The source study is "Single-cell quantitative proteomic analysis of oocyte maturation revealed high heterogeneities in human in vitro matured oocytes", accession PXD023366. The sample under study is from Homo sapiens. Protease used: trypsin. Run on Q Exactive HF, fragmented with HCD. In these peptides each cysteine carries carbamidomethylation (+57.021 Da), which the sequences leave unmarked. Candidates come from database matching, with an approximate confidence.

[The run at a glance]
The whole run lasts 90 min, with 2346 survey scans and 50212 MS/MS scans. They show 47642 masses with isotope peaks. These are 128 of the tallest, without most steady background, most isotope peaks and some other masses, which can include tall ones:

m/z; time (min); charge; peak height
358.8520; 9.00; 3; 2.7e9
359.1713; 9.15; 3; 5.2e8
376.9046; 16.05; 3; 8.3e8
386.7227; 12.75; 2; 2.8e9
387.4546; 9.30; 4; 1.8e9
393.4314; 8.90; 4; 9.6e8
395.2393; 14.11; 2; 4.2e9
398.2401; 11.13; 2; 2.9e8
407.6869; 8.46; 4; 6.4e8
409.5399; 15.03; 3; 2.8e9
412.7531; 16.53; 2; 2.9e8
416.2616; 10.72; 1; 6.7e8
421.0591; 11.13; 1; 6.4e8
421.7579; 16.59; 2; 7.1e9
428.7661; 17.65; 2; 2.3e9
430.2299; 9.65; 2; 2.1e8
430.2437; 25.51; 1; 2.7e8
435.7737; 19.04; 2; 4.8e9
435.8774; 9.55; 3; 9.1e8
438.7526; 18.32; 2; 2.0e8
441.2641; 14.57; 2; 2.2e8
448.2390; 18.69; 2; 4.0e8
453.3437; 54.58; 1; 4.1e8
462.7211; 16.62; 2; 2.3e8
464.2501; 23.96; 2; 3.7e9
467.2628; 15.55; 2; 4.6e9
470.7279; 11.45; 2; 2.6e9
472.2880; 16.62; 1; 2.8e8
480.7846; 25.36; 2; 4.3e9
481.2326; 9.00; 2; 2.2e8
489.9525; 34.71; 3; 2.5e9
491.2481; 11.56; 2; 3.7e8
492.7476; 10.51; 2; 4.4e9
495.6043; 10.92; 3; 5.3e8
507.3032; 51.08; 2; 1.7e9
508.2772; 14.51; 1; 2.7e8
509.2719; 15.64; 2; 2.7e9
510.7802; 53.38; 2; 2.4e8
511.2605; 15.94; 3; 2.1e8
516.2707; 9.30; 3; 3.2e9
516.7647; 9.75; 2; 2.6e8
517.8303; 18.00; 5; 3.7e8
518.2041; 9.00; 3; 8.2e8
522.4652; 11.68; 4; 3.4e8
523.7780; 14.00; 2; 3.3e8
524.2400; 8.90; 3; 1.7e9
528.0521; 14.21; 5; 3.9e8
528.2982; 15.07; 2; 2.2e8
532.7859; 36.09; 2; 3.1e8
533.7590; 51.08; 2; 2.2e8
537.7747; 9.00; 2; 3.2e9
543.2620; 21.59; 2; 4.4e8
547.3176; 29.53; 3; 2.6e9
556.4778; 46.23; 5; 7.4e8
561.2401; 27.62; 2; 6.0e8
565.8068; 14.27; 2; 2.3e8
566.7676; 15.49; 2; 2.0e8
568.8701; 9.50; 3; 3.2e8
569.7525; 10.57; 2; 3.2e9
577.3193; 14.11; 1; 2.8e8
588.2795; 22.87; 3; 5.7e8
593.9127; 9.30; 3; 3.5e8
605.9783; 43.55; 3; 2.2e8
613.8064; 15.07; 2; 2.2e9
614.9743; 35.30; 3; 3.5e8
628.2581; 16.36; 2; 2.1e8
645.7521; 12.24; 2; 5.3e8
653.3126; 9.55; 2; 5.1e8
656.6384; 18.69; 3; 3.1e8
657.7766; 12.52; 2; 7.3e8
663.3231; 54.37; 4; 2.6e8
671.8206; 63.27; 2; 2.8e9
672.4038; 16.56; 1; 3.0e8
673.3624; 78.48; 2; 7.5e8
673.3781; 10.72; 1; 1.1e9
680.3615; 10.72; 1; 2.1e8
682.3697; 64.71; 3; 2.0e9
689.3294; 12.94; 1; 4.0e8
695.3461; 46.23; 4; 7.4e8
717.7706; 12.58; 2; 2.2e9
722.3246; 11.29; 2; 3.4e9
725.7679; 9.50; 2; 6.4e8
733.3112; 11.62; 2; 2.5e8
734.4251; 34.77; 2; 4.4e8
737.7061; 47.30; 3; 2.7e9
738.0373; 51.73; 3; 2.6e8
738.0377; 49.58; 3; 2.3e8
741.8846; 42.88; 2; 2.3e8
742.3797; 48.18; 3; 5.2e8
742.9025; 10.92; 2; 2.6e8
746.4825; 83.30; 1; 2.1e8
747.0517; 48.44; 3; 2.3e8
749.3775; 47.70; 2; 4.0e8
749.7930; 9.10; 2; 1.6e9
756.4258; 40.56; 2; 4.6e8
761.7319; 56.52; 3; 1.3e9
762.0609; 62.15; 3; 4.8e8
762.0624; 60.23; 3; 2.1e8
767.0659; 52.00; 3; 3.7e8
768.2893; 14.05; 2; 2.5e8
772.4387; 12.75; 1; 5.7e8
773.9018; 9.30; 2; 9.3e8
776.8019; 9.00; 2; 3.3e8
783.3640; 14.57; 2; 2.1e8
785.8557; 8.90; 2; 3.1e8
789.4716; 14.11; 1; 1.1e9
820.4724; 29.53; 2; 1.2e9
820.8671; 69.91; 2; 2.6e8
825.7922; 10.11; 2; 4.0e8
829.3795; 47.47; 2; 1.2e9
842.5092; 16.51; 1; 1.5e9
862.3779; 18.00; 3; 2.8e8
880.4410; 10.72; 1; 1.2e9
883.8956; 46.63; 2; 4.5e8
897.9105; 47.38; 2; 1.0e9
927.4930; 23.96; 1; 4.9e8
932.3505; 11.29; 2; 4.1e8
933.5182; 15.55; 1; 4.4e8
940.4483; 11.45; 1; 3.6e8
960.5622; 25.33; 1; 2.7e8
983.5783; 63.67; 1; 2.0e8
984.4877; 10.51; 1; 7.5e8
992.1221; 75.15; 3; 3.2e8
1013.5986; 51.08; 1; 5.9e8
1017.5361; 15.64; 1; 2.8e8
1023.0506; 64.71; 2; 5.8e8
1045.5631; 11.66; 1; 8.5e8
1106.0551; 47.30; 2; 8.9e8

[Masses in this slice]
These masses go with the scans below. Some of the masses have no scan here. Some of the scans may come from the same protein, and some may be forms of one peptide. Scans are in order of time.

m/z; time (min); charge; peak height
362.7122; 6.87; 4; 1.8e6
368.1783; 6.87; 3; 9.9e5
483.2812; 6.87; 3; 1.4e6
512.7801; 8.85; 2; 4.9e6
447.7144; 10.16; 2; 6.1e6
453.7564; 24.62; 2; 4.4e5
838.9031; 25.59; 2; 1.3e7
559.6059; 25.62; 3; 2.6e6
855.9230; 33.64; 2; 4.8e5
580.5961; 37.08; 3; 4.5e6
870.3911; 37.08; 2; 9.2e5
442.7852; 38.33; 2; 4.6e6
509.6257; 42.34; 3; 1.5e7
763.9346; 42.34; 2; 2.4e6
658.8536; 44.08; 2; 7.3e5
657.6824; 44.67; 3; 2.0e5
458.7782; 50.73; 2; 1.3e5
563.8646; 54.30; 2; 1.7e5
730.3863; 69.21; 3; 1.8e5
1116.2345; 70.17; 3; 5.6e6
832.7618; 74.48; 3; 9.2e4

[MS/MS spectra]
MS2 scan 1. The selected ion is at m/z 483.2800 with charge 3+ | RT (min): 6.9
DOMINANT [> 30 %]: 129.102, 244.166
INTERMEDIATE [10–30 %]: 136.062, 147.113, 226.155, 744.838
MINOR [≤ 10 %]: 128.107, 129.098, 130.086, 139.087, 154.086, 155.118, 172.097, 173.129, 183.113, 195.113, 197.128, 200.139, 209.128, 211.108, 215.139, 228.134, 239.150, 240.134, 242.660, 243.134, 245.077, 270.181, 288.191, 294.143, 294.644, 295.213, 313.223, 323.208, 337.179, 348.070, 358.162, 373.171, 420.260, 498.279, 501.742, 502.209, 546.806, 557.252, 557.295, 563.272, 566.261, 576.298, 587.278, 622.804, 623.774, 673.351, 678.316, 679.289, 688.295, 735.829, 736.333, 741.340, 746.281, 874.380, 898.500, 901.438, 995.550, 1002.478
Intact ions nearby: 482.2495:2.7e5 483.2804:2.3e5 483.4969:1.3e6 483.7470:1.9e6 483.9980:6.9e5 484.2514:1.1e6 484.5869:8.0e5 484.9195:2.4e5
Call: VQKPPPKPGAATEK, probability 99%
Labelled peaks: 147.113 is y1, 576.298 is y6, 673.351 is y7, 337.179 is y7²⁺, 898.500 is y9, 995.550 is y10, 498.279 is y10²⁺, 546.806 is y11²⁺, 228.134 is b2, 129.102 is y1-H2O, 130.086 is y1-NH3, 211.108 is b2-NH3, 200.139 is a2

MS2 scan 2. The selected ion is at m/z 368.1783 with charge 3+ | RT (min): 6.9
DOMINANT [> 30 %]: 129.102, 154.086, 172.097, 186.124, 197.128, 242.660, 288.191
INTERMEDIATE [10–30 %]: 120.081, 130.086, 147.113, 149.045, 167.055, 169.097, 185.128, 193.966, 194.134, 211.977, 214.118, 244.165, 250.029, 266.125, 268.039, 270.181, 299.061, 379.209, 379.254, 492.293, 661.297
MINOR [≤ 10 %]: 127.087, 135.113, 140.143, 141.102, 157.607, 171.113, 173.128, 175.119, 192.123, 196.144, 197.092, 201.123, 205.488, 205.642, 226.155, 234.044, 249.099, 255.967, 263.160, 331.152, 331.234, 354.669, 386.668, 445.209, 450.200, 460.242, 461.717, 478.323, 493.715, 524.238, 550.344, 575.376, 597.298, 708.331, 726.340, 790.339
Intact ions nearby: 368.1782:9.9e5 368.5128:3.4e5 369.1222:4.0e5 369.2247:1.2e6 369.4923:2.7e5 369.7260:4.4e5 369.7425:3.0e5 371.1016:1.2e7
Call: VNVEHM(ox)TEK, probability 99%
Labelled peaks: 147.113 is y1, 524.238 is y4, 661.297 is y5, 331.152 is y5²⁺, 790.339 is y6, 445.209 is y7²⁺, 214.118 is b2, 129.102 is y1-H2O, 130.086 is y1-NH3, 460.242 is y4-CH4SO, 597.298 is y5-CH4SO, 726.340 is y6-CH4SO, 386.668 is y6-H2O²⁺, 493.715 is y8-NH3²⁺, 197.092 is b2-NH3, 186.124 is a2

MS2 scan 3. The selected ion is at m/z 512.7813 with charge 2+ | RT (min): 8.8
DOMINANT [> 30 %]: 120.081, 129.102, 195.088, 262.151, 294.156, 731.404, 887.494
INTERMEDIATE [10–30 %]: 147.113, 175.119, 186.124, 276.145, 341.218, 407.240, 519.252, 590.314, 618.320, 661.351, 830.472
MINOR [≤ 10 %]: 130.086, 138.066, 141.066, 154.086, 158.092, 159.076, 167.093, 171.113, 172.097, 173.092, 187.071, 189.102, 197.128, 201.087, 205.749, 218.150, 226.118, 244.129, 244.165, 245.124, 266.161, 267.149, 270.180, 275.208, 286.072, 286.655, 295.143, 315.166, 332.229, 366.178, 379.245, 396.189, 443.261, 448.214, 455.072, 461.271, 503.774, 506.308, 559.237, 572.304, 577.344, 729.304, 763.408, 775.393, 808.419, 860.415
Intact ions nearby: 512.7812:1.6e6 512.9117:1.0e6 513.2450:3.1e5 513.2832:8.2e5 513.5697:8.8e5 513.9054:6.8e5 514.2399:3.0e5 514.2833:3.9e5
Call: HGVIVAADSR, probability 99%
Labelled peaks: 175.119 is y1, 262.151 is y2, 448.214 is y4, 519.252 is y5, 618.320 is y6, 731.404 is y7, 830.472 is y8, 887.494 is y9, 195.088 is b2, 294.156 is b3, 407.240 is b4, 506.308 is b5, 577.344 is b6, 763.408 is b8, 158.092 is y1-NH3, 245.124 is y2-NH3, 276.145 is b3-H2O, 167.093 is a2, 266.161 is a3, 379.245 is a4, 503.774 is prec-H2O²⁺, 159.076 is internal AD-CO, 171.113 is internal VA, 187.071 is internal AD, 270.180 is internal GVI

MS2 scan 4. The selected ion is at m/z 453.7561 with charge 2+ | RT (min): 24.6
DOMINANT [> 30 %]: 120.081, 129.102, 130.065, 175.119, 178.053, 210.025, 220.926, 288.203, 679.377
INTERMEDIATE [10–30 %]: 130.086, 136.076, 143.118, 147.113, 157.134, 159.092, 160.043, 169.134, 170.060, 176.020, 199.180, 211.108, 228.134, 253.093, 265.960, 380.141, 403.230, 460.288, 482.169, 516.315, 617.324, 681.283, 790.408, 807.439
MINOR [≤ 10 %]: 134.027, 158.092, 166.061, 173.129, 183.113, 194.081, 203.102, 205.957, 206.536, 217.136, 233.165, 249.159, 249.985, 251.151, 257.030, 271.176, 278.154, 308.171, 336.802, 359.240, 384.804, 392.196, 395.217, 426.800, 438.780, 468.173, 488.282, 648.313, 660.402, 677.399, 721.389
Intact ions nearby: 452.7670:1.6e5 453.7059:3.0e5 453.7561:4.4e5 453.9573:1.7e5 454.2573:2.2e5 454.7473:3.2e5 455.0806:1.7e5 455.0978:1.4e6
Call: VQYIDLR, probability 99%
Labelled peaks: 175.119 is y1, 288.203 is y2, 403.230 is y3, 516.315 is y4, 679.377 is y5, 807.439 is y6, 228.134 is b2, 158.092 is y1-NH3, 271.176 is y2-NH3, 790.408 is y6-NH3, 395.217 is y6-H2O²⁺, 211.108 is b2-NH3, 136.076 is Y immonium

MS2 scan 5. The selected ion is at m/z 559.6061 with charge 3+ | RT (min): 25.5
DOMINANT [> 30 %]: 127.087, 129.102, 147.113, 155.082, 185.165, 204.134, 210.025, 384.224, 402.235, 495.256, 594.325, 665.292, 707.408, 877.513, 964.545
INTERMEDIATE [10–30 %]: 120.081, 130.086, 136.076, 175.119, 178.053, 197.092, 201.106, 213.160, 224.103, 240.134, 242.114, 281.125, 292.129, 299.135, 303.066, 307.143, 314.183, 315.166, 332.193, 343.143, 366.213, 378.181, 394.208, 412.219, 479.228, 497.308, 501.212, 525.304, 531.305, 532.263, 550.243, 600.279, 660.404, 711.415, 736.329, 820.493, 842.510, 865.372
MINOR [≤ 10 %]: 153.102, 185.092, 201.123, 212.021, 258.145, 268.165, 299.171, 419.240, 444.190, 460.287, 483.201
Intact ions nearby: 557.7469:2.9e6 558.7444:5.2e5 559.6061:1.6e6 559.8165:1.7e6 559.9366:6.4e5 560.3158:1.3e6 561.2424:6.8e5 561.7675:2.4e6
Call: VLPMNTGVEAGETACK, probability 99%
Labelled peaks: 147.113 is y1, 307.143 is y2, 378.181 is y3, 479.228 is y4, 665.292 is y6, 736.329 is y7, 865.372 is y8, 213.160 is b2, 129.102 is y1-H2O, 130.086 is y1-NH3, 185.165 is a2
Likely co-fragmented peptide: GPSGLLVYQGK (2+, m/z 559.82): 155.082 is b2, 204.134 is y2, 242.114 is b3, 299.135 is b4, 332.193 is y3, 412.219 is b5, 495.256 is y4, 525.304 is b6, 594.325 is y5, 707.408 is y6, 820.493 is y7, 877.513 is y8, 964.545 is y9

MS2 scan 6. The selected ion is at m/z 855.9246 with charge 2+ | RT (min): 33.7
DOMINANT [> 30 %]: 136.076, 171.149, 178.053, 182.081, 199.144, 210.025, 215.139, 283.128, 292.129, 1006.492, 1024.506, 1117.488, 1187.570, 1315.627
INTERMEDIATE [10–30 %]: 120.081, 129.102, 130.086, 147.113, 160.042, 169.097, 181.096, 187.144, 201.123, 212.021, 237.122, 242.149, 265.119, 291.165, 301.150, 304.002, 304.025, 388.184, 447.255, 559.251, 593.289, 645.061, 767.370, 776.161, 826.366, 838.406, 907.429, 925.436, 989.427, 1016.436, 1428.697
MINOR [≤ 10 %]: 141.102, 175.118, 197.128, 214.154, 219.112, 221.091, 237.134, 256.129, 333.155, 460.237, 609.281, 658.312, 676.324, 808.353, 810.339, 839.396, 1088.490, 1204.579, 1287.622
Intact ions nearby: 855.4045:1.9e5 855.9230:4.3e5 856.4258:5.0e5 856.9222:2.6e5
Call: VVTGSGEHASVYQITY, probability 99%
Labelled peaks: 182.081 is y1, 283.128 is y2, 199.144 is b2, 767.370 is b8, 838.406 is b9, 925.436 is b10, 1024.506 is b11, 1187.570 is b12, 1315.627 is b13, 658.312 is b13²⁺, 265.119 is y2-H2O, 907.429 is b10-H2O, 1006.492 is b11-H2O, 171.149 is a2, 187.144 is internal IT-CO, 197.128 is internal IT-H2O, 201.123 is internal VT, 214.154 is internal QI-CO, 215.139 is internal IT, 242.149 is internal QI, 292.129 is internal YQ, 136.076 is Y immonium

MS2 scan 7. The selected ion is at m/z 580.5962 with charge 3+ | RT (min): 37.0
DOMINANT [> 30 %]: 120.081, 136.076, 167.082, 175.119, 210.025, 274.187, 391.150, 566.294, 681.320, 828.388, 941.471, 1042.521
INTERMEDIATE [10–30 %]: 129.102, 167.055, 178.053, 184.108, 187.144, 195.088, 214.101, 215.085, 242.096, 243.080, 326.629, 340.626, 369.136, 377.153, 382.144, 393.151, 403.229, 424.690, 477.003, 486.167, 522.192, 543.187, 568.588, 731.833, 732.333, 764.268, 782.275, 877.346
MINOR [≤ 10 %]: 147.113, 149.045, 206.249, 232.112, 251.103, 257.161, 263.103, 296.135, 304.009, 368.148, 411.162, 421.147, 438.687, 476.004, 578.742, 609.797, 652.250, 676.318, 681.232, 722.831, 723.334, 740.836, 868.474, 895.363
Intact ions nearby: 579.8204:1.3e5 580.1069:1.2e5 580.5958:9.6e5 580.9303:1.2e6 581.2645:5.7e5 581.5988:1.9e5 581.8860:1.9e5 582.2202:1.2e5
Call: QMEDGHTLFDYEVR, probability 99%
Labelled peaks: 175.119 is y1, 274.187 is y2, 403.229 is y3, 566.294 is y4, 681.320 is y5, 828.388 is y6, 941.471 is y7, 1042.521 is y8, 676.318 is y11²⁺, 740.836 is y12²⁺, 257.161 is y2-NH3, 609.797 is y10-H2O²⁺, 731.833 is y12-H2O²⁺, 242.096 is b2-H2O, 243.080 is b2-NH3, 486.167 is b4-H2O, 543.187 is b5-H2O, 681.232 is b6-NH3, 340.626 is b6-H2O²⁺, 782.275 is b7-NH3, 391.150 is b7-H2O²⁺, 895.363 is b8-NH3, 578.742 is b10-H2O²⁺, 232.112 is a2, 195.088 is internal GH, 263.103 is internal FD, 296.135 is internal GHT, 411.162 is internal DGHT, 120.081 is F immonium, 136.076 is Y immonium, 732.333 is y12-H2O²⁺ 13C

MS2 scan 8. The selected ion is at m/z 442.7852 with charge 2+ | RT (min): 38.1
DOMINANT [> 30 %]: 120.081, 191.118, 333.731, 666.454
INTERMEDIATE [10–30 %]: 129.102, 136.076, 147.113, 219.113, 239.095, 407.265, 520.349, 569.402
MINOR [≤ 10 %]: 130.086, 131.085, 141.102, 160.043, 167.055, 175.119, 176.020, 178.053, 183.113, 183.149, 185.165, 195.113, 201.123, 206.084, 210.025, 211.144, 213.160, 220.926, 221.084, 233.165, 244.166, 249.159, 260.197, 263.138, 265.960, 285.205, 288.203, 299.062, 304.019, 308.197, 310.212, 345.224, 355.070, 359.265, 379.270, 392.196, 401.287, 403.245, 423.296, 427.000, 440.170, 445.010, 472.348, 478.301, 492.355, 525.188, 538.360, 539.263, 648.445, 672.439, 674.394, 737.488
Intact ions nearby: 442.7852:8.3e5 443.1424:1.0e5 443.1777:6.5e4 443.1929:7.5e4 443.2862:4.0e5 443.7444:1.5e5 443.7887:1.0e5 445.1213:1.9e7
Call: FAPPLVIK, probability 99%
Labelled peaks: 147.113 is y1, 260.197 is y2, 359.265 is y3, 472.348 is y4, 569.402 is y5, 285.205 is y5²⁺, 666.454 is y6, 333.731 is y6²⁺, 737.488 is y7, 219.113 is b2, 129.102 is y1-H2O, 130.086 is y1-NH3, 191.118 is a2, 183.149 is internal PL-CO, 185.165 is internal LV-CO, 195.113 is internal PP, 211.144 is internal PL, 213.160 is internal LV, 308.197 is internal PPL, 310.212 is internal PLV, 407.265 is internal PPLV, 423.296 is internal PLVI, 520.349 is internal PPLVI, 120.081 is F immonium

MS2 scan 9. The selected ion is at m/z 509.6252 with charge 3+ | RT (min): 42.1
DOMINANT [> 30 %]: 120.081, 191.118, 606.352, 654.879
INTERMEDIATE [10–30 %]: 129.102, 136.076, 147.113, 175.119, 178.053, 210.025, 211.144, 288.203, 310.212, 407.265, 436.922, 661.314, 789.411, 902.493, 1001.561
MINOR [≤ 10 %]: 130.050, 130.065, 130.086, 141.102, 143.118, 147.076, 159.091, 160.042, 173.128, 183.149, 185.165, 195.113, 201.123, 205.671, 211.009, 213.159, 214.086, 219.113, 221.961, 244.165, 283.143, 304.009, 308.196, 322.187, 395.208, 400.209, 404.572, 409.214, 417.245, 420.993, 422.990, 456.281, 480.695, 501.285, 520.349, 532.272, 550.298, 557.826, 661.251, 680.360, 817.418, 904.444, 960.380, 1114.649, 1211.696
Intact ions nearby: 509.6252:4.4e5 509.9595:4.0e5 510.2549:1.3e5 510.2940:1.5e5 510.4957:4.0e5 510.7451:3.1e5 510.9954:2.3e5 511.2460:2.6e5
Relative to scan 8, this peptide measures about 642.30 Da heavier. The peaks in common include that scan's b2. Shifted by that mass: that scan's y1 to 789.411 (y6 here), y2 to 902.493 (y7 here), y3 to 1001.561 (y8 here), y4 to 1114.649 (y9 here), y5 to 1211.696 (y10 here).
Call: FAPPLVIKEDELR, probability 99%
Labelled peaks: 175.119 is y1, 288.203 is y2, 417.245 is y3, 532.272 is y4, 661.314 is y5, 789.411 is y6, 395.208 is y6²⁺, 902.493 is y7, 1001.561 is y8, 501.285 is y8²⁺, 1114.649 is y9, 557.826 is y9²⁺, 1211.696 is y10, 606.352 is y10²⁺, 404.572 is y10³⁺, 654.879 is y11²⁺, 436.922 is y11³⁺, 219.113 is b2, 191.118 is a2, 183.149 is internal PL-CO, 185.165 is internal LV-CO, 195.113 is internal PP, 211.144 is internal PL, 213.159 is internal LV, 308.196 is internal PPL, 310.212 is internal PLV, 407.265 is internal PPLV, 520.349 is internal PPLVI, 120.081 is F immonium

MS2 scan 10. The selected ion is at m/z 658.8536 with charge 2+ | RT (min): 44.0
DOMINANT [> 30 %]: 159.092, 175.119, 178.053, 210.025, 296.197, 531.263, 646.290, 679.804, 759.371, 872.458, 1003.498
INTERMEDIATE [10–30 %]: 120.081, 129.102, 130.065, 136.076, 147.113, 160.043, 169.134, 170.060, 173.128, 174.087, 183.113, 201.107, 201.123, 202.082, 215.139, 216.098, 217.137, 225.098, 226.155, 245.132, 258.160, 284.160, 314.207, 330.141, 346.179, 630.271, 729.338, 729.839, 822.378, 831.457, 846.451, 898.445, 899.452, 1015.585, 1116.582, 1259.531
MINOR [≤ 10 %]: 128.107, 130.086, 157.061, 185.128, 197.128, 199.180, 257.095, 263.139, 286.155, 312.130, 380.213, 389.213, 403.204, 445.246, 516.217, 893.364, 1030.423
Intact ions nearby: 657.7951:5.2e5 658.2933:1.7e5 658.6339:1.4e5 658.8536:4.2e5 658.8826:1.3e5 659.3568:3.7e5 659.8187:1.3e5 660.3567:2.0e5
Call: VTLMLLDQNNR, probability 99%
Labelled peaks: 175.119 is y1, 403.204 is y3, 531.263 is y4, 646.290 is y5, 759.371 is y6, 872.458 is y7, 1003.498 is y8, 1116.582 is y9, 201.123 is b2, 314.207 is b3, 445.246 is b4, 183.113 is b2-H2O, 296.197 is b3-H2O, 173.128 is a2, 346.179 is internal TLM

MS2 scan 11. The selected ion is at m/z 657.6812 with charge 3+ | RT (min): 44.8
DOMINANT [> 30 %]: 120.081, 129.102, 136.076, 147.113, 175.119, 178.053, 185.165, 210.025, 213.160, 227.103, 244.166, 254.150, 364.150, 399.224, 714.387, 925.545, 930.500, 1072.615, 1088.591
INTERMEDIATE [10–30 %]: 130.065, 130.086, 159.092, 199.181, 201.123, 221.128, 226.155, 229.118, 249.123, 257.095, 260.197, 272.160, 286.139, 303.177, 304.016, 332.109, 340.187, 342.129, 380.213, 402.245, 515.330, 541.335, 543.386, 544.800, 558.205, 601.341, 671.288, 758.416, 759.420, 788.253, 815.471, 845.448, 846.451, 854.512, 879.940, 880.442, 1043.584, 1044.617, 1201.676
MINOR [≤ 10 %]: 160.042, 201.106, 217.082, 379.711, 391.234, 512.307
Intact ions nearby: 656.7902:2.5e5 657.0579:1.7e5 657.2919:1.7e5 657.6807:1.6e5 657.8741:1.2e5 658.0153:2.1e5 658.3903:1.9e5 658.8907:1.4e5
Call: IVSEDPELPYMRPPLSK, probability 90%
Labelled peaks: 147.113 is y1, 541.335 is y5, 1088.591 is y9, 544.800 is y9²⁺, 1201.676 is y10, 601.341 is y10²⁺, 714.387 is y12²⁺, 879.940 is y15²⁺, 213.160 is b2, 129.102 is y1-H2O, 130.086 is y1-NH3, 185.165 is a2, 332.109 is internal SED, 340.187 is internal PEL, 342.129 is internal EDP, 136.076 is Y immonium, 880.442 is y15²⁺ 13C

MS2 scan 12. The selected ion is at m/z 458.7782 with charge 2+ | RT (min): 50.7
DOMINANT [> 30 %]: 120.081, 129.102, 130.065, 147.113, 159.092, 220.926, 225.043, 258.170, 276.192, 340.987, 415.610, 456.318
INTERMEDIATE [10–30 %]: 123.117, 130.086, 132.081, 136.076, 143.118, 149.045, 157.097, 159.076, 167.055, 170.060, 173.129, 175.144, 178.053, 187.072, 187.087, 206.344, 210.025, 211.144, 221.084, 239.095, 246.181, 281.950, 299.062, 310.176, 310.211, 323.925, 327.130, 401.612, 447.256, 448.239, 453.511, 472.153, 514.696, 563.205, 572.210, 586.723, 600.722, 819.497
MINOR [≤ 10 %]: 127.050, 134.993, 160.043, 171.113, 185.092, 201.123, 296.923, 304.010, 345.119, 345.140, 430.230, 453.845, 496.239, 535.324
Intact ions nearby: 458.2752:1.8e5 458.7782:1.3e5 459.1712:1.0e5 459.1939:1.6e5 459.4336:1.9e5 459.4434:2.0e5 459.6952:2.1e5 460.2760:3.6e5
Call: PSYIPLVK, probability 80%; other, probability 20%
Labelled peaks: 147.113 is y1, 246.181 is y2, 456.318 is y4, 819.497 is y7, 185.092 is b2, 129.102 is y1-H2O, 130.086 is y1-NH3, 157.097 is a2, 136.076 is Y immonium

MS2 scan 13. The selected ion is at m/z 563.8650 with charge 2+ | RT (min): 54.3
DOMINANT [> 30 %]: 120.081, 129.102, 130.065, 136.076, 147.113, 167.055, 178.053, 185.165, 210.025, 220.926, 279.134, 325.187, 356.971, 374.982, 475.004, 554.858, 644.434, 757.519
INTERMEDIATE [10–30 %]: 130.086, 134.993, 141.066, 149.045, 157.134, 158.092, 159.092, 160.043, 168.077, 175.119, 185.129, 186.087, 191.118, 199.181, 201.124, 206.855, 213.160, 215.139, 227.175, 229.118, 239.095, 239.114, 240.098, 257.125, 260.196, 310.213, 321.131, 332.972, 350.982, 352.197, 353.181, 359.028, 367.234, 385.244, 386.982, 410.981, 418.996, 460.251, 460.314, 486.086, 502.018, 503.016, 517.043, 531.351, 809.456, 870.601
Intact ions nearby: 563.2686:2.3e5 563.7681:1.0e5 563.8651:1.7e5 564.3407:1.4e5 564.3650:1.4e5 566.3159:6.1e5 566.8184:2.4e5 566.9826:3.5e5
Call: QGAIIIASLIK, probability 99%
Labelled peaks: 147.113 is y1, 260.196 is y2, 460.314 is y4, 531.351 is y5, 644.434 is y6, 757.519 is y7, 870.601 is y8, 186.087 is b2, 257.125 is b3, 129.102 is y1-H2O, 130.086 is y1-NH3, 168.077 is b2-H2O, 239.114 is b3-H2O, 240.098 is b3-NH3, 352.197 is b4-H2O, 353.181 is b4-NH3, 158.092 is a2, 554.858 is prec-H2O²⁺, 385.244 is internal IIAS

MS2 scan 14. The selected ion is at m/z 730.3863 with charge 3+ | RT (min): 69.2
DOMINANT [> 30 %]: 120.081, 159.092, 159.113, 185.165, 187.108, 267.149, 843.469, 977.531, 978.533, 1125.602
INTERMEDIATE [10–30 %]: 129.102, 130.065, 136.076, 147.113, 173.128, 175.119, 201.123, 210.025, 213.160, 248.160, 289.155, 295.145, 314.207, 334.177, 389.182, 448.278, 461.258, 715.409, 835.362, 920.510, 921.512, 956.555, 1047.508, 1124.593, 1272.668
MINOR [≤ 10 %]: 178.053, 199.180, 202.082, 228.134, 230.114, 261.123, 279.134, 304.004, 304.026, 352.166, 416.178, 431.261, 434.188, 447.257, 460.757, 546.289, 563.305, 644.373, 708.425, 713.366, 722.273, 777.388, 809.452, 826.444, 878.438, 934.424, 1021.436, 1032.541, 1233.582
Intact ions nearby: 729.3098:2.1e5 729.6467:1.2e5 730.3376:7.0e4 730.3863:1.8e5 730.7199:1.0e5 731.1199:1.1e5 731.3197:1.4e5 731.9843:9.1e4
Call: VIPHDGAEDLWIQAQELVR, probability 90%
Labelled peaks: 175.119 is y1, 644.373 is y5, 715.409 is y6, 843.469 is y7, 956.555 is y8, 213.160 is b2, 934.424 is b9, 1047.508 is b10, 1233.582 is b11, 826.444 is y7-NH3, 1125.602 is y9-NH3, 563.305 is y9-NH3²⁺, 185.165 is a2, 159.092 is W immonium
Likely co-fragmented peptide: SVFFGPDFITVTK (2+, m/z 729.39): 147.113 is y1, 187.108 is b2, 248.160 is y2, 334.177 is b3, 448.278 is y4, 708.425 is y6, 920.510 is y8, 977.531 is y9, 1124.593 is y10

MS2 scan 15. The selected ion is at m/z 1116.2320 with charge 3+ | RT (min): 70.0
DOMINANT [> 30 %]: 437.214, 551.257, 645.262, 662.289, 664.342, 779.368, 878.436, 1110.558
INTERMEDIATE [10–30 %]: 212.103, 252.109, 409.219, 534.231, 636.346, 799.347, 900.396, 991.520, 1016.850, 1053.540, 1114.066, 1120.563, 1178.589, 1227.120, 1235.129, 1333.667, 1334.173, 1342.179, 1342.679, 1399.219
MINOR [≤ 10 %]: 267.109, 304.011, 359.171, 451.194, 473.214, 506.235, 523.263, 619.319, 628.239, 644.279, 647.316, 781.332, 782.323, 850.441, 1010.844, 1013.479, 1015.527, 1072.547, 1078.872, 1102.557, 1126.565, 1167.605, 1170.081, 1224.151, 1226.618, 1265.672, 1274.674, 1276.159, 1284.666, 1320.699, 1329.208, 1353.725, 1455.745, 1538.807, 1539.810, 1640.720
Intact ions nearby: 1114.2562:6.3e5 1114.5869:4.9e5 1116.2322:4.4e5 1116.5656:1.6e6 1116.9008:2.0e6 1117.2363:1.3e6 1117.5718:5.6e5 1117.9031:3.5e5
Call: unidentified

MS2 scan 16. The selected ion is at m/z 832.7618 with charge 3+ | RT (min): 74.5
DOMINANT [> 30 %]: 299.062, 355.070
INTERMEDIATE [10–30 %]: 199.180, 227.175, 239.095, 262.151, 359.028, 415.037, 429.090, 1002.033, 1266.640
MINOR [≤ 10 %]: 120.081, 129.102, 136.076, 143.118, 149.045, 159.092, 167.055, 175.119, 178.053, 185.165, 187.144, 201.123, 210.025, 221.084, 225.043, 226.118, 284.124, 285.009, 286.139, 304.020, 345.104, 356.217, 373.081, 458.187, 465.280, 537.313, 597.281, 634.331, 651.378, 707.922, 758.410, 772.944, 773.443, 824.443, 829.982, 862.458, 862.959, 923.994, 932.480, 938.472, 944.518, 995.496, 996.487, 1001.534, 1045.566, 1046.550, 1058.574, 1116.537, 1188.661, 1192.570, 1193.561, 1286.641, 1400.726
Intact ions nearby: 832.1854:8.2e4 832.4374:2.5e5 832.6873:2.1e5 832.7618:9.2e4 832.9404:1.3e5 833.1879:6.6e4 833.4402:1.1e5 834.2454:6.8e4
Call: LLEVSDDPQVLAVAAHDVGEYVR picked at isotope +1, probability 20%; LLEVSDDPQ(deam)VLAVAAHDVGEYVR, probability 10%; FLDTGVVQSDRSLIAAFCGQRR, probability 5%; other, probability 65%
Labelled peaks, taking the likeliest candidate: 175.119 is y1, 1116.537 is y10, 1286.641 is y12, 862.458 is y16²⁺, 227.175 is b2, 356.217 is b3, 199.180 is a2, 136.076 is Y immonium, 862.959 is y16²⁺ 13C

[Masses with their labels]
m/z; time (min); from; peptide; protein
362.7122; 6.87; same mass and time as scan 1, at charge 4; VQKPPPKPGAATEK; H1-8
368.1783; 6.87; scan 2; VNVEHM(ox)TEK; PFKL
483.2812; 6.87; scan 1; VQKPPPKPGAATEK; H1-8
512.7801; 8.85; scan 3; HGVIVAADSR; PSMB5
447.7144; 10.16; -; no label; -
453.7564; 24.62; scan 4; VQYIDLR; ADCK5
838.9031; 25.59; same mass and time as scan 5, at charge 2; VLPMNTGVEAGETACK; OAT
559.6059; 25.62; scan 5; VLPMNTGVEAGETACK; OAT
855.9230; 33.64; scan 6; VVTGSGEHASVYQITY; TLE6
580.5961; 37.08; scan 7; QMEDGHTLFDYEVR; UHRF1
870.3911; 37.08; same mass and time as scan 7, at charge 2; QMEDGHTLFDYEVR; UHRF1
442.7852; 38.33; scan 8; FAPPLVIK; OAT
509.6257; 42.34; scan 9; FAPPLVIKEDELR; OAT
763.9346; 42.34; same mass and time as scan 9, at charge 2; FAPPLVIKEDELR; OAT
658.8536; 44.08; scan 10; VTLMLLDQNNR; TRAF2
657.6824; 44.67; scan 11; IVSEDPELPYMRPPLSK; AIFM1
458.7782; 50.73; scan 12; PSYIPLVK (uncertain); CPOX, if the peptide is right
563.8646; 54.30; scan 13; QGAIIIASLIK; CRPPA
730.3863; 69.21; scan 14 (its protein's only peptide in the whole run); VIPHDGAEDLWIQAQELVR; PLB1 (rests on one peptide)
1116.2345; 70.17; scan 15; no label; -
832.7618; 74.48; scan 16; LLEVSDDPQVLAVAAHDVGEYVR picked at isotope +1 (only a guess); ATP6V1H, if the peptide is right

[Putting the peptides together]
- Scans 5, 8 and 9: 3 peptides of Ornithine aminotransferase, mitochondrial (OAT, P04181). These scans cover residues 136-151 and 414-426 of its 439 residues.